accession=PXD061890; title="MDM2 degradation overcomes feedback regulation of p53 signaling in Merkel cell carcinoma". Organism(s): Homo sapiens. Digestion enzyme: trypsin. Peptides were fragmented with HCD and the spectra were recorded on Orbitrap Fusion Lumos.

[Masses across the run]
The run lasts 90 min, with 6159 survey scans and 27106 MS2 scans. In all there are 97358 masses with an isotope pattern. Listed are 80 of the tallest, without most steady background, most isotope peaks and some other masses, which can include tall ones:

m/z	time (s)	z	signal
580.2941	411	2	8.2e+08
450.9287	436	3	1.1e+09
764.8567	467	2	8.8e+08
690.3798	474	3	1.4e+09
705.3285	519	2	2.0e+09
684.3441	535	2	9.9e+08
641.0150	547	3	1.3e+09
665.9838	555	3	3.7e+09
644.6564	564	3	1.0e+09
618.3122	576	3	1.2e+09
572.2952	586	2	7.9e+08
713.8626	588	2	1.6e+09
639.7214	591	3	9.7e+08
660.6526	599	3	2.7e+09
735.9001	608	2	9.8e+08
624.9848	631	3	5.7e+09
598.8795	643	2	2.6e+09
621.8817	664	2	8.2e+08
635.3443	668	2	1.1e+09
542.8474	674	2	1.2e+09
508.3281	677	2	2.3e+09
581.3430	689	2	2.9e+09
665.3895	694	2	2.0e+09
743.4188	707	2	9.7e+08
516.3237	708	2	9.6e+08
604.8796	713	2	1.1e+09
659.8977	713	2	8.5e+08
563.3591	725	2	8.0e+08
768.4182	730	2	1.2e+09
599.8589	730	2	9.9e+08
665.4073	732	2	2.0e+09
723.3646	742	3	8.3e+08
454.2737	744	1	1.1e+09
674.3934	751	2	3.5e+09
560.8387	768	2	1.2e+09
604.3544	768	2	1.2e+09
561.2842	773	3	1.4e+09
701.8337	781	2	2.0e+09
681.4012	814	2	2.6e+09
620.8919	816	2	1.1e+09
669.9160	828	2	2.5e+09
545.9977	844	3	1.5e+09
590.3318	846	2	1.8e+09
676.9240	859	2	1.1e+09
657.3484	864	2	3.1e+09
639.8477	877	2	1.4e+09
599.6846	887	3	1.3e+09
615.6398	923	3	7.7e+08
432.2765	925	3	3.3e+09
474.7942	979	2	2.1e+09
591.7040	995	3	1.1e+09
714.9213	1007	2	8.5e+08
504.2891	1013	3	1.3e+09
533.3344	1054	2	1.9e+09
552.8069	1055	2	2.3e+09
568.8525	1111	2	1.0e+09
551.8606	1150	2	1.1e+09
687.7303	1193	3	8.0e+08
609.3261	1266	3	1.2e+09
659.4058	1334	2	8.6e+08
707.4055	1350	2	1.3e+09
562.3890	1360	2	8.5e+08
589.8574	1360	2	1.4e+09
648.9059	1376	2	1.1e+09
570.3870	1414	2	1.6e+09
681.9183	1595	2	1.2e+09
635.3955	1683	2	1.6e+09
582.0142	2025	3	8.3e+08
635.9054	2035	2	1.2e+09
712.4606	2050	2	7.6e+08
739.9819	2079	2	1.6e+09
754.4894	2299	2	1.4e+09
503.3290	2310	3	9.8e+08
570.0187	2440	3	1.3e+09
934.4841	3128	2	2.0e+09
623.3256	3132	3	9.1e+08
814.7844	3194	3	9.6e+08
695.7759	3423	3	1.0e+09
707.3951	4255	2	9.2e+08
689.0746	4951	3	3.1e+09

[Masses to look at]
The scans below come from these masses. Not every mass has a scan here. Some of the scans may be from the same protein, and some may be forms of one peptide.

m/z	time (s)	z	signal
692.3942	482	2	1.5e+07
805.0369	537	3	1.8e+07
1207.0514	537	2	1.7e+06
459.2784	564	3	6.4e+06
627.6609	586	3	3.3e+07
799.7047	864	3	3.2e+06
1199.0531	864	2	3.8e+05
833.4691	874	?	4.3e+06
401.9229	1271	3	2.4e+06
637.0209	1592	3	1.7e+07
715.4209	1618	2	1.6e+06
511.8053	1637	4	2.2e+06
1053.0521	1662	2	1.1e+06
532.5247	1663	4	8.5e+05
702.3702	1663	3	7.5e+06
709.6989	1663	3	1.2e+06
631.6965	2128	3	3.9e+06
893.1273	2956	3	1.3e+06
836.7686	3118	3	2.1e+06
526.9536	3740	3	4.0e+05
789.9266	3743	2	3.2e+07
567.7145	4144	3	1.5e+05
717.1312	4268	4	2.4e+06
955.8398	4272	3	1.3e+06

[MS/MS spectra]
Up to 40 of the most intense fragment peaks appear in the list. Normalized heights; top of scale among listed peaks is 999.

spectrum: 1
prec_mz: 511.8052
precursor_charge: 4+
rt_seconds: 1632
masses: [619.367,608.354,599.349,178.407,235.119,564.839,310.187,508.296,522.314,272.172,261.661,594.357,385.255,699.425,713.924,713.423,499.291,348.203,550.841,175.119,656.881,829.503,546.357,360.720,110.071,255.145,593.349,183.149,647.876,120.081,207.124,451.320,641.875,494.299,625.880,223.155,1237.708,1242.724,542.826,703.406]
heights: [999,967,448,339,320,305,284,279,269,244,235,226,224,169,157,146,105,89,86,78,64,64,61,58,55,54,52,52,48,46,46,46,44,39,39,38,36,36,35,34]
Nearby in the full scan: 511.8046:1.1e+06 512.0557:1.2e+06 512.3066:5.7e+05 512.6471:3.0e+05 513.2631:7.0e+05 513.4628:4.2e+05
Top hit: (tmtpro)-ASTRPPTLSPIPHIPR (very strong)
Source protein: Retinoblastoma-associated protein (RB1, P06400)
Peak identities:
- y1+, 175.119
- y2+, 272.172
- y3+, 385.255
- y4+, 522.314
- y4++, 261.661
- y5+, 619.367
- y5++, 310.187
- y7+, 829.503
- y13+++, 494.299
- b4++, 360.720
- b7++, 508.296
- b8++, 564.839
- b9++, 608.354
- b10++, 656.881
- b11++, 713.423
- y2-NH3+, 255.145
- b4-NH3+, 703.406
- b7-H2O++, 499.291
- b9-H2O++, 599.349
- b10-H2O++, 647.876
- internal PH-CO, 207.124
- internal PH, 235.119
- internal IPH, 348.203
- immonium H, 110.071
- b11++ isotope, 713.924

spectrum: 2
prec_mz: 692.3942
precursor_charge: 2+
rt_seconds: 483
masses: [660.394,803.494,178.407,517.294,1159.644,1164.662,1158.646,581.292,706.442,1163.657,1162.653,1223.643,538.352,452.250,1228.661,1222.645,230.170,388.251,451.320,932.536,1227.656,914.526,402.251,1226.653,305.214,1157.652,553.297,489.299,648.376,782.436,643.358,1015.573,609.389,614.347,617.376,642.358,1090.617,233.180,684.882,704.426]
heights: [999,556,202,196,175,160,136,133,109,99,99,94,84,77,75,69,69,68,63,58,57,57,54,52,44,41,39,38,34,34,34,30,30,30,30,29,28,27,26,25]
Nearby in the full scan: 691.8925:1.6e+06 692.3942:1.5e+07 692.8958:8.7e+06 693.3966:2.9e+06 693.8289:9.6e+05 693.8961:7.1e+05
Top hit: (tmtpro)-M(ox)EPPASK(tmtpro) (very strong)
Source protein: Septin-9 (SEPTIN9, Q9UHD8)
Peak identities:
- y1+, 451.320
- y2+, 538.352
- y3+, 609.389
- y4+, 706.442
- y5+, 803.494
- y5++, 402.251
- y6+, 932.536
- b1+, 452.250
- b2+, 581.292
- y6-H2O+, 914.526
- b2-CH4SO+, 517.294
- b3-CH4SO+, 614.347
- b5-CH4SO+, 782.436
- a2+, 553.297
- parent-CH4SO++, 660.394
- intact tag, 305.214

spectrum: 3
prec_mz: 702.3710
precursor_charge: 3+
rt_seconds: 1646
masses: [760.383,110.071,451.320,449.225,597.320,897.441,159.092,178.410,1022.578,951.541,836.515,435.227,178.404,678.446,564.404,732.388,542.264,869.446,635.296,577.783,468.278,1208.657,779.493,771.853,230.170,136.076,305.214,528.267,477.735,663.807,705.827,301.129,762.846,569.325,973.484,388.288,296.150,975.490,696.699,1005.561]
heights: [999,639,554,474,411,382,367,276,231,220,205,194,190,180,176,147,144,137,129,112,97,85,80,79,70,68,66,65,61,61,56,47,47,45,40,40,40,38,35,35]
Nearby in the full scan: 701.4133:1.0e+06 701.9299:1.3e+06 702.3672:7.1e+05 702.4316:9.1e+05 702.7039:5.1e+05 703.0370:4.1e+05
Top hit: (tmtpro)-YEYHWADGTNIK(tmtpro) (very strong)
Source protein: MOB kinase activator 1A (MOB1A, Q9H8S9) (or a close relative)
Peak identities:
- y1+, 451.320
- y2+, 564.404
- y3+, 678.446
- y4+, 779.493
- y5+, 836.515
- y6+, 951.541
- y7+, 1022.578
- y8+, 1208.657
- b1+, 468.278
- b2+, 597.320
- b3+, 760.383
- b4+, 897.441
- b4++, 449.225
- b5++, 542.264
- b6++, 577.783
- b7++, 635.296
- b8++, 663.807
- y7-NH3+, 1005.561
- a2+, 569.325
- a3+, 732.388
- a4+, 869.446
- parent-NH3+++, 696.699
- internal YH, 301.129
- immonium H, 110.071
- immonium Y, 136.076
- immonium W, 159.092
- intact tag, 305.214

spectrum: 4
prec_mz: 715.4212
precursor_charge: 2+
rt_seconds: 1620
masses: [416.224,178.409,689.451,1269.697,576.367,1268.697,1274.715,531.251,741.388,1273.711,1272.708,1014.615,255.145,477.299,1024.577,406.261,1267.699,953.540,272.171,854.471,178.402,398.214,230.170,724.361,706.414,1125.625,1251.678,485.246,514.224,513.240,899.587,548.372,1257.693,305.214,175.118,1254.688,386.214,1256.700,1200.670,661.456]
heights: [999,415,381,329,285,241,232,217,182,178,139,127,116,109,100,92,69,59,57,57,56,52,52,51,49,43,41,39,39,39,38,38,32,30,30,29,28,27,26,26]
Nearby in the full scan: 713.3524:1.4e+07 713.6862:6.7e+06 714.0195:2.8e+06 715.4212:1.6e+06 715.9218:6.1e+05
Top hit: (tmtpro)-TAVIPIN(deam)GSPR (very strong)
Source protein: Retinoblastoma-associated protein (RB1, P06400)
Peak identities:
- y1+, 175.118
- y2+, 272.171
- y4+, 416.224
- y5+, 531.251
- y7+, 741.388
- y8+, 854.471
- y9+, 953.540
- y10+, 1024.577
- b1+, 406.261
- b2+, 477.299
- b3+, 576.367
- b4+, 689.451
- b6+, 899.587
- b7+, 1014.615
- y2-NH3+, 255.145
- y4-H2O+, 398.214
- y5-H2O+, 513.240
- y5-NH3+, 514.224
- y7-NH3+, 724.361
- a3+, 548.372
- a4+, 661.456
- parent-H2O++, 706.414
- intact tag, 305.214

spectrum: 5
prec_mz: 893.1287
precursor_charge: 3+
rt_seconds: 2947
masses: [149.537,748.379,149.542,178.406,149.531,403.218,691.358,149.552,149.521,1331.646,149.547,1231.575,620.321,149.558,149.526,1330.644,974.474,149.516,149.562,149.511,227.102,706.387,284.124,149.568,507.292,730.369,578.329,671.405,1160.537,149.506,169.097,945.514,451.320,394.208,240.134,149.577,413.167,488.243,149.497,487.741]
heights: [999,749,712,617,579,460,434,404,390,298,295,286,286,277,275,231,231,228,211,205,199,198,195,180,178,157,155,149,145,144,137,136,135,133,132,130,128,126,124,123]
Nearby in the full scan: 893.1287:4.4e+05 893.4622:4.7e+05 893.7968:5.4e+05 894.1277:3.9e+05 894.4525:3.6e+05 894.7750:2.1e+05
Top hit: (tmtpro)-GEEAGPEGEAVPAAPAGPALAQPSSL (strong)
Source protein: Mitochondrial basic amino acids transporter (SLC25A29, Q8N8R3)
Peak identities:
- y4+, 403.218
- b3+, 620.321
- b4+, 691.358
- b5+, 748.379
- b7+, 974.474
- b9+, 1160.537
- b10+, 1231.575
- b11+, 1330.644
- b5-H2O+, 730.369
- internal PAA, 240.134
- internal GPE, 284.124
- internal PAGPA, 394.208
- internal PEGE, 413.167
- internal PAGPAL, 507.292
- internal PALAQP, 578.329
- b11+ isotope, 1331.646

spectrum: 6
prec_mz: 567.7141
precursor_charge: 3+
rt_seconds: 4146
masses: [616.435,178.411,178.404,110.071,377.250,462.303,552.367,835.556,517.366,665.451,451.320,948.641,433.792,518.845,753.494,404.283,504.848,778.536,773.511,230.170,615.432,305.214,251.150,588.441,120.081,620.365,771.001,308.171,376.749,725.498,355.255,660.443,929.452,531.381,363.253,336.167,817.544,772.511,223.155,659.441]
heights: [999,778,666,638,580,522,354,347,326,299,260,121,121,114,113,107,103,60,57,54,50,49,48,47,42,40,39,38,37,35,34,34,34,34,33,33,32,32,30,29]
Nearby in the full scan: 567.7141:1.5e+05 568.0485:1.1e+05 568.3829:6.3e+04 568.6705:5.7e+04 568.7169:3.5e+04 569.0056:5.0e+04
Top hit: (tmtpro)-VLVHLGLLTK(tmtpro) (very strong)
Source protein: Alpha-1,6-mannosylglycoprotein 6-beta-N-acetylglucosaminyltransferase A (MGAT5, Q09328)
Peak identities:
- y1+, 451.320
- y2+, 552.367
- y3+, 665.451
- y4+, 778.536
- y5+, 835.556
- y6+, 948.641
- b1+, 404.283
- b2+, 517.366
- b3+, 616.435
- b4+, 753.494
- b4++, 377.250
- b5++, 433.792
- b6++, 462.303
- b7++, 518.845
- y5-H2O+, 817.544
- a3+, 588.441
- a4+, 725.498
- internal HL-CO, 223.155
- internal HL, 251.150
- internal HLG, 308.171
- immonium H, 110.071
- intact tag, 305.214

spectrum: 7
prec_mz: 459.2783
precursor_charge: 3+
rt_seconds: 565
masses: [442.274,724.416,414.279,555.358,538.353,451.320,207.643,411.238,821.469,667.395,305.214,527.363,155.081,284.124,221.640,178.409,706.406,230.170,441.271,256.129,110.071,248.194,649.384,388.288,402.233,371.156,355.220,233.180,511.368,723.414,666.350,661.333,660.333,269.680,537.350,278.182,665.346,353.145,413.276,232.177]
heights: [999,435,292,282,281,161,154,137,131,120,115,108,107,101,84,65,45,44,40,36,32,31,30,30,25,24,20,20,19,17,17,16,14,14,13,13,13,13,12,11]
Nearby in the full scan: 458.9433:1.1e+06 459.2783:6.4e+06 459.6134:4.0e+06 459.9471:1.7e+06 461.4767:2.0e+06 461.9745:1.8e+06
Top hit: (tmtpro)-HLPGESK(tmtpro) (very strong)
Source protein: Retinoblastoma-associated protein (RB1, P06400)
Peak identities:
- y1+, 451.320
- y2+, 538.353
- y2++, 269.680
- y3+, 667.395
- y4+, 724.416
- y5+, 821.469
- y5++, 411.238
- b1+, 442.274
- b1++, 221.640
- b2+, 555.358
- b2++, 278.182
- b4++, 355.220
- y3-H2O+, 649.384
- y4-H2O+, 706.406
- y5-H2O++, 402.233
- b2-H2O+, 537.350
- a1+, 414.279
- a2+, 527.363
- internal PG, 155.081
- internal PGE, 284.124
- internal PGES, 371.156
- immonium H, 110.071
- intact tag, 305.214

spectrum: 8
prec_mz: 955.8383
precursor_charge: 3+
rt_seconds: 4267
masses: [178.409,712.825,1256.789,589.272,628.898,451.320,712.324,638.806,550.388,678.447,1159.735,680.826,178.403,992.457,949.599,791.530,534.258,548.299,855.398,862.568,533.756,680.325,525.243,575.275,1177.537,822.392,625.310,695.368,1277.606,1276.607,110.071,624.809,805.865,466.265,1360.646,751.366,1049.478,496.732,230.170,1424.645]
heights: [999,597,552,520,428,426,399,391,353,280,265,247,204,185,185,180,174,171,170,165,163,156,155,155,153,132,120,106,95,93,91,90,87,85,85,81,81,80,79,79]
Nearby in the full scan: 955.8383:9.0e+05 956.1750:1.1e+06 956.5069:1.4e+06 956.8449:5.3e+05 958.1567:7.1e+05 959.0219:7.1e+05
Top hit: (tmtpro)-QDFC(cam)HGQVM(ox)WPPLSALQVK(tmtpro) (very strong)
Source protein: Alpha-1,6-mannosylglycoprotein 6-beta-N-acetylglucosaminyltransferase A (MGAT5, Q09328)
Peak identities:
- y1+, 451.320
- y2+, 550.388
- y3+, 678.447
- y4+, 791.530
- y5+, 862.568
- y6+, 949.599
- y8+, 1159.735
- y9+, 1256.789
- y9++, 628.898
- b2+, 548.299
- b3+, 695.368
- b4+, 855.398
- b5+, 992.457
- b5++, 496.732
- b6+, 1049.478
- b6++, 525.243
- b7+, 1177.537
- b7++, 589.272
- b8+, 1276.607
- b8++, 638.806
- b9++, 712.324
- internal PPLSA, 466.265
- immonium H, 110.071
- b9++ isotope, 712.825
- b8+ isotope, 1277.606

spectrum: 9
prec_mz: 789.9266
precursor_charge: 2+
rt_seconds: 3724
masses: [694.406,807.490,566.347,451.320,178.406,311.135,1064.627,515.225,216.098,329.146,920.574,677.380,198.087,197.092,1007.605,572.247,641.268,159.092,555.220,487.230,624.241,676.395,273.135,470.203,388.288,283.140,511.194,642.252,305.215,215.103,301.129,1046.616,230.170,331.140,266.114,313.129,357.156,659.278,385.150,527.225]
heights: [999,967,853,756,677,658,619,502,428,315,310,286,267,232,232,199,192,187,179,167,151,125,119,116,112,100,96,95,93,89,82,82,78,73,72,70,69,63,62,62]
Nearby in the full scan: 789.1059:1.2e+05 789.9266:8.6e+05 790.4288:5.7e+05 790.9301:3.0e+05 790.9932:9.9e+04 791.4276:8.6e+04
Top hit: (ac)-ATNWGSLLQDK(tmtpro) (very strong)
Source protein: Glutathione synthetase (GSS, P48637)
Peak identities:
- y1+, 451.320
- y2+, 566.347
- y3+, 694.406
- y4+, 807.490
- y5+, 920.574
- y6+, 1007.605
- y7+, 1064.627
- b2+, 215.103
- b3+, 329.146
- b4+, 515.225
- b5+, 572.247
- b6+, 659.278
- y3-H2O+, 676.395
- y3-NH3+, 677.380
- y7-H2O+, 1046.616
- b2-H2O+, 197.092
- b3-H2O+, 311.135
- b5-NH3+, 555.220
- b6-H2O+, 641.268
- b6-NH3+, 642.252
- a4+, 487.230
- internal TN-H2O, 198.087
- internal TN, 216.098
- internal NW-CO, 273.135
- internal NW, 301.129
- internal WGS-H2O, 313.129
- internal WGS, 331.140
- immonium W, 159.092
- intact tag, 305.215

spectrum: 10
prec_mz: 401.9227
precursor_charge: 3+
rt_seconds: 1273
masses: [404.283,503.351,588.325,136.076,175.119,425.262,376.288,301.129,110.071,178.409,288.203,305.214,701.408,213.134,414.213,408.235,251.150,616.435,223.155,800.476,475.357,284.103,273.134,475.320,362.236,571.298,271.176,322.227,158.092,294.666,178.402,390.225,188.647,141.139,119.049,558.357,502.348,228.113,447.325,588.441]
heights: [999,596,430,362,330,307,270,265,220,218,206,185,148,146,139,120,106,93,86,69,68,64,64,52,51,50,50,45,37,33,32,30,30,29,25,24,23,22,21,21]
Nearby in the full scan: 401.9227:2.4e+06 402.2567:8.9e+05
Top hit: (tmtpro)-VVIYHLR (very strong)
Source protein: Nuclear receptor 2C2-associated protein (NR2C2AP, Q86WQ0)
Peak identities:
- y1+, 175.119
- y2+, 288.203
- y3+, 425.262
- y3++, 213.134
- y4+, 588.325
- y4++, 294.666
- y5+, 701.408
- y6+, 800.476
- b1+, 404.283
- b2+, 503.351
- b3+, 616.435
- y1-NH3+, 158.092
- y2-NH3+, 271.176
- y3-NH3+, 408.235
- y4-NH3+, 571.298
- a1+, 376.288
- a2+, 475.357
- a3+, 588.441
- internal HL-CO, 223.155
- internal HL, 251.150
- internal YH-CO, 273.134
- internal YH, 301.129
- internal IYH, 414.213
- immonium H, 110.071
- immonium Y, 136.076
- intact tag, 305.214

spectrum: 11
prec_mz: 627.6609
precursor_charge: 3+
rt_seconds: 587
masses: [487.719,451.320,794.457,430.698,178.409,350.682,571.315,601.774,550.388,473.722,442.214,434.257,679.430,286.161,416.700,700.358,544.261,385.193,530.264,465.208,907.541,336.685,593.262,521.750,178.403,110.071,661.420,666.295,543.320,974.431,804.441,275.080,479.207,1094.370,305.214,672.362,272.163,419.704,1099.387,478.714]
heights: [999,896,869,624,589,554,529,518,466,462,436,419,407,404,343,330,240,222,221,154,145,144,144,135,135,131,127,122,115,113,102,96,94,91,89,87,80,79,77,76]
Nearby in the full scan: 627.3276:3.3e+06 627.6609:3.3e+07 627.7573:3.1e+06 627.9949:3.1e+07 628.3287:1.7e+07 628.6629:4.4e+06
Top hit: (tmtpro)-EHEC(cam)NIDEVK(tmtpro) (very strong)
Source protein: Retinoblastoma-associated protein (RB1, P06400)
Peak identities:
- y1+, 451.320
- y2+, 550.388
- y3+, 679.430
- y4+, 794.457
- y5+, 907.541
- b1+, 434.257
- b2+, 571.315
- b2++, 286.161
- b3+, 700.358
- b3++, 350.682
- b4++, 430.698
- b5+, 974.431
- b5++, 487.719
- b6++, 544.261
- b7++, 601.774
- b8++, 666.295
- y3-H2O+, 661.420
- b5-H2O++, 478.714
- b5-NH3++, 479.207
- b7-NH3++, 593.262
- a2+, 543.320
- a3+, 672.362
- internal C(cam)N, 275.080
- immonium H, 110.071
- intact tag, 305.214

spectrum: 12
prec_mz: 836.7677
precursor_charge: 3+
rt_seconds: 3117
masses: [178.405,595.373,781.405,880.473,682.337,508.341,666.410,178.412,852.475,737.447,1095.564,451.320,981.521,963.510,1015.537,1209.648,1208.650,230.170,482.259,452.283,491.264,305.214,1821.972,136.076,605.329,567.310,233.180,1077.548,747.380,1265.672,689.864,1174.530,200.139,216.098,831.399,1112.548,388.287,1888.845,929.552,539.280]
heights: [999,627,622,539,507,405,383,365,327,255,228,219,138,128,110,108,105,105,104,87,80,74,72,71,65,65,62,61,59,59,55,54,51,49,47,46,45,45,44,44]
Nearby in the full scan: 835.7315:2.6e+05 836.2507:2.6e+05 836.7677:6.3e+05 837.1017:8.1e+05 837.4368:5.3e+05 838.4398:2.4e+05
Top hit: (tmtpro)-FDDVVTNLGNNYDAASGK(tmtpro) (very strong)
Source protein: C1q-related factor (C1QL1, O75973)
Peak identities:
- y1+, 451.320
- y2+, 508.341
- y3+, 595.373
- y4+, 666.410
- y5+, 737.447
- y6+, 852.475
- y7+, 1015.537
- b1+, 452.283
- b2+, 567.310
- b3+, 682.337
- b4+, 781.405
- b5+, 880.473
- b6+, 981.521
- b7+, 1095.564
- b8+, 1208.650
- b9+, 1265.672
- y8-NH3+, 1112.548
- b6-H2O+, 963.510
- b7-H2O+, 1077.548
- internal TN, 216.098
- immonium Y, 136.076
- intact tag, 305.214
- b8+ isotope, 1209.648

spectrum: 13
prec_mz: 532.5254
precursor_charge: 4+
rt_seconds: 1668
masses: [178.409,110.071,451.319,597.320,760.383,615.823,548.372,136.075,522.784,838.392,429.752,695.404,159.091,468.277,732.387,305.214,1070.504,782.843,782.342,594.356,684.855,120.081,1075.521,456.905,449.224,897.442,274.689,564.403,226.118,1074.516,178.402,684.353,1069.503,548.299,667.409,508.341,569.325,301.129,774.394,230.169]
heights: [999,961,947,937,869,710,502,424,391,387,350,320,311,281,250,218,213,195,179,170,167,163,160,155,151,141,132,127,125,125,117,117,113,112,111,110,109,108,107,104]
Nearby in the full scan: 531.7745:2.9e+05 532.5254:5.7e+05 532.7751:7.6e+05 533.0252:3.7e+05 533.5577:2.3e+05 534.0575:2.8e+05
Against scan 3, this peptide measures about 21.98 Da heavier. Shared peaks include that scan's b1+, b2+, b3+, b4+, b4++, y1+ and y2+.
Top hit: (tmtpro)-YEYHWADGTNIK(tmtpro) with a sodium ion in place of a proton (+21.982 Da); the site is not settled (strong)
Source protein: MOB kinase activator 1A (MOB1A, Q9H8S9) (or a close relative)
Peak identities:
- y1+, 451.319
- y2+, 564.403
- y7++, 522.784
- y8++, 615.823
- y9++, 684.353
- b1+, 468.277
- b2+, 597.320
- b3+, 760.383
- b4+, 897.442
- b4++, 449.224
- b10++, 782.342
- a2+, 569.325
- a3+, 732.387
- internal YH, 301.129
- immonium H, 110.071
- immonium Y, 136.075
- immonium W, 159.091
- intact tag, 305.214
- y9++ isotope, 684.855
- b10++ isotope, 782.843

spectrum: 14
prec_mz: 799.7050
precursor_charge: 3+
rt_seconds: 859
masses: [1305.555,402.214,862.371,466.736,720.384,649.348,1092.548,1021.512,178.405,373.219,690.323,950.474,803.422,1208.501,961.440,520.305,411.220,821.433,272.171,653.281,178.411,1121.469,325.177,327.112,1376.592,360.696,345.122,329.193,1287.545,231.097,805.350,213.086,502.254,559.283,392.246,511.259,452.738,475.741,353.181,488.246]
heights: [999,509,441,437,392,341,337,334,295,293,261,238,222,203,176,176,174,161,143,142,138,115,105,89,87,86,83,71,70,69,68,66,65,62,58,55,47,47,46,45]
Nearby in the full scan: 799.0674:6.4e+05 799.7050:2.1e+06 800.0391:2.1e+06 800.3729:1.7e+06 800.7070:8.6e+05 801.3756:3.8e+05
Top hit: (tmtpro)-SQEATEAAPSC(cam)VGDMADTPR (very strong)
Source protein: Septin-9 (SEPTIN9, Q9UHD8)
Peak identities:
- y2+, 272.171
- y3+, 373.219
- y4+, 488.246
- y5+, 559.283
- y6+, 690.323
- y7+, 805.350
- y8+, 862.371
- y9+, 961.440
- y10+, 1121.469
- y11+, 1208.501
- y12+, 1305.555
- y12++, 653.281
- y13+, 1376.592
- b1+, 392.246
- b2+, 520.305
- b3+, 649.348
- b4+, 720.384
- b5+, 821.433
- b6+, 950.474
- b7+, 1021.512
- b8+, 1092.548
- y12-H2O+, 1287.545
- b5-H2O+, 803.422
- internal TE-H2O, 213.086
- internal TE, 231.097
- internal PSC(cam)-H2O, 327.112
- internal PSC(cam), 345.122

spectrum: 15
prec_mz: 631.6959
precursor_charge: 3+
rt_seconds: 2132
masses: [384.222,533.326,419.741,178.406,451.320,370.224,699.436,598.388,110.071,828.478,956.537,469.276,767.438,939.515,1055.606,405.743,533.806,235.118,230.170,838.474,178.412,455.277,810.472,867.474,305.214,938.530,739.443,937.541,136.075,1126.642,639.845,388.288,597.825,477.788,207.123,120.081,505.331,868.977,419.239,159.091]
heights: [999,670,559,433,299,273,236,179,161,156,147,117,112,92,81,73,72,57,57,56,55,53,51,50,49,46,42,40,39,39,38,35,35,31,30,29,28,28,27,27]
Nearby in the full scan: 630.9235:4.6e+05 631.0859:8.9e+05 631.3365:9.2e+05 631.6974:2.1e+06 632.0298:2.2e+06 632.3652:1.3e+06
Top hit: (tmtpro)-DLPHAVQETFK(tmtpro) (very strong)
Source protein: Retinoblastoma-associated protein (RB1, P06400)
Peak identities:
- y1+, 451.320
- y2+, 598.388
- y3+, 699.436
- y4+, 828.478
- y5+, 956.537
- y6+, 1055.606
- y7+, 1126.642
- b2+, 533.326
- b4+, 767.438
- b4++, 384.222
- b5+, 838.474
- b5++, 419.741
- b6+, 937.541
- b6++, 469.276
- b8++, 597.825
- y4-H2O+, 810.472
- y5-H2O+, 938.530
- y5-NH3+, 939.515
- a2+, 505.331
- a4+, 739.443
- internal PH-CO, 207.123
- internal PH, 235.118
- internal LPHA, 419.239
- immonium H, 110.071
- immonium F, 120.081
- intact tag, 305.214

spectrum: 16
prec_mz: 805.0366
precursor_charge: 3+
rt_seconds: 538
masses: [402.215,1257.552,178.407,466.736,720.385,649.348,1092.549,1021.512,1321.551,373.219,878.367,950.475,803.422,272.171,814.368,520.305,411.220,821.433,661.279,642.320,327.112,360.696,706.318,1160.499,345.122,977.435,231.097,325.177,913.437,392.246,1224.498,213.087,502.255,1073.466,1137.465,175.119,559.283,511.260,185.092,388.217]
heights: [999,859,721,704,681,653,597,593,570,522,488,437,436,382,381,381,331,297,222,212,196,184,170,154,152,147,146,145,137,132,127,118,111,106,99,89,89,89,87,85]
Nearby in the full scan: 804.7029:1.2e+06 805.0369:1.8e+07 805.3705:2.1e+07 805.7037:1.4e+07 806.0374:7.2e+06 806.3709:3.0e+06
Against scan 14, this peptide measures about 15.99 Da heavier. The peaks in common include that scan's b4+, b5+, b6+, b7+, b8+, y2+, y3+ and y5+. Shifted by that mass: scan 14's y6+ to 706.318, y8+ to 878.367, y9+ to 977.435, y10+ to 1137.465, y11+ to 1224.498.
Top hit: (tmtpro)-SQEATEAAPSC(cam)VGDM(ox)ADTPR (very strong)
Source protein: Septin-9 (SEPTIN9, Q9UHD8)
Peak identities:
- y1+, 175.119
- y2+, 272.171
- y3+, 373.219
- y5+, 559.283
- y6+, 706.318
- y8+, 878.367
- y9+, 977.435
- y10+, 1137.465
- y11+, 1224.498
- y12+, 1321.551
- y12++, 661.279
- b1+, 392.246
- b2+, 520.305
- b3+, 649.348
- b4+, 720.385
- b5+, 821.433
- b6+, 950.475
- b7+, 1021.512
- b8+, 1092.549
- y6-CH4SO+, 642.320
- y8-CH4SO+, 814.368
- y9-CH4SO+, 913.437
- y10-CH4SO+, 1073.466
- y11-CH4SO+, 1160.499
- y12-CH4SO+, 1257.552
- b5-H2O+, 803.422
- internal PS, 185.092
- internal TE-H2O, 213.087
- internal TE, 231.097
- internal PSC(cam)-H2O, 327.112
- internal PSC(cam), 345.122

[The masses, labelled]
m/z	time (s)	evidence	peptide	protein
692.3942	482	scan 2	(tmtpro)-M(ox)EPPASK(tmtpro)	SEPTIN9
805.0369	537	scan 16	(tmtpro)-SQEATEAAPSC(cam)VGDM(ox)ADTPR	SEPTIN9
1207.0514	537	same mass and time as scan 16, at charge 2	(tmtpro)-SQEATEAAPSC(cam)VGDM(ox)ADTPR	SEPTIN9
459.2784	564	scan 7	(tmtpro)-HLPGESK(tmtpro)	RB1
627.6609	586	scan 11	(tmtpro)-EHEC(cam)NIDEVK(tmtpro)	RB1
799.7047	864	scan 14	(tmtpro)-SQEATEAAPSC(cam)VGDMADTPR	SEPTIN9
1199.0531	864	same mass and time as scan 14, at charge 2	(tmtpro)-SQEATEAAPSC(cam)VGDMADTPR	SEPTIN9
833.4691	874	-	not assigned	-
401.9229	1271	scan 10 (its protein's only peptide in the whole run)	(tmtpro)-VVIYHLR	NR2C2AP (rests on one peptide)
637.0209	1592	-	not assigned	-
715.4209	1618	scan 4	(tmtpro)-TAVIPIN(deam)GSPR	RB1
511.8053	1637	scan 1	(tmtpro)-ASTRPPTLSPIPHIPR	RB1
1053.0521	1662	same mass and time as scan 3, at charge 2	(tmtpro)-YEYHWADGTNIK(tmtpro)	MOB1A (or a close relative)
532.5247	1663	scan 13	(tmtpro)-YEYHWADGTNIK(tmtpro) with a sodium ion in place of a proton (+21.982 Da) (unlocalised)	MOB1A (or a close relative)
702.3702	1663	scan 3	(tmtpro)-YEYHWADGTNIK(tmtpro)	MOB1A (or a close relative)
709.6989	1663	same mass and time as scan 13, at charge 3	(tmtpro)-YEYHWADGTNIK(tmtpro) plus a sodium ion in place of a proton (+21.982 Da), site not determined	MOB1A (or a close relative)
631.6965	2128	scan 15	(tmtpro)-DLPHAVQETFK(tmtpro)	RB1
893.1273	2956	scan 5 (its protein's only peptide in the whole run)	(tmtpro)-GEEAGPEGEAVPAAPAGPALAQPSSL	SLC25A29 (rests on one peptide)
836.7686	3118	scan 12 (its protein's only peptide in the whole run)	(tmtpro)-FDDVVTNLGNNYDAASGK(tmtpro)	C1QL1 (rests on one peptide)
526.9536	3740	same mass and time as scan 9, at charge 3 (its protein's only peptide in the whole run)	(ac)-ATNWGSLLQDK(tmtpro)	GSS (rests on one peptide)
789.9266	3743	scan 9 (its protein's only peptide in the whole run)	(ac)-ATNWGSLLQDK(tmtpro)	GSS (rests on one peptide)
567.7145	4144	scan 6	(tmtpro)-VLVHLGLLTK(tmtpro)	MGAT5
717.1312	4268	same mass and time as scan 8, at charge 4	(tmtpro)-QDFC(cam)HGQVM(ox)WPPLSALQVK(tmtpro)	MGAT5
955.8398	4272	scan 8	(tmtpro)-QDFC(cam)HGQVM(ox)WPPLSALQVK(tmtpro)	MGAT5

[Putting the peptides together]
- Scans 1, 4, 7, 11 and 15: 5 peptides of Retinoblastoma-associated protein (RB1, P06400). These scans cover residues 241-251, 280-289, 730-740, 772-787 and 890-896 of its 928 residues.
- Scans 2, 14 and 16: 2 peptides of Septin-9 (SEPTIN9, Q9UHD8). These scans cover residues 165-171 and 238-257 of its 586 residues.
- Scans 6 and 8: 2 peptides of Alpha-1,6-mannosylglycoprotein 6-beta-N-acetylglucosaminyltransferase A (MGAT5, Q09328). These scans cover residues 270-279 and 623-641 of its 741 residues.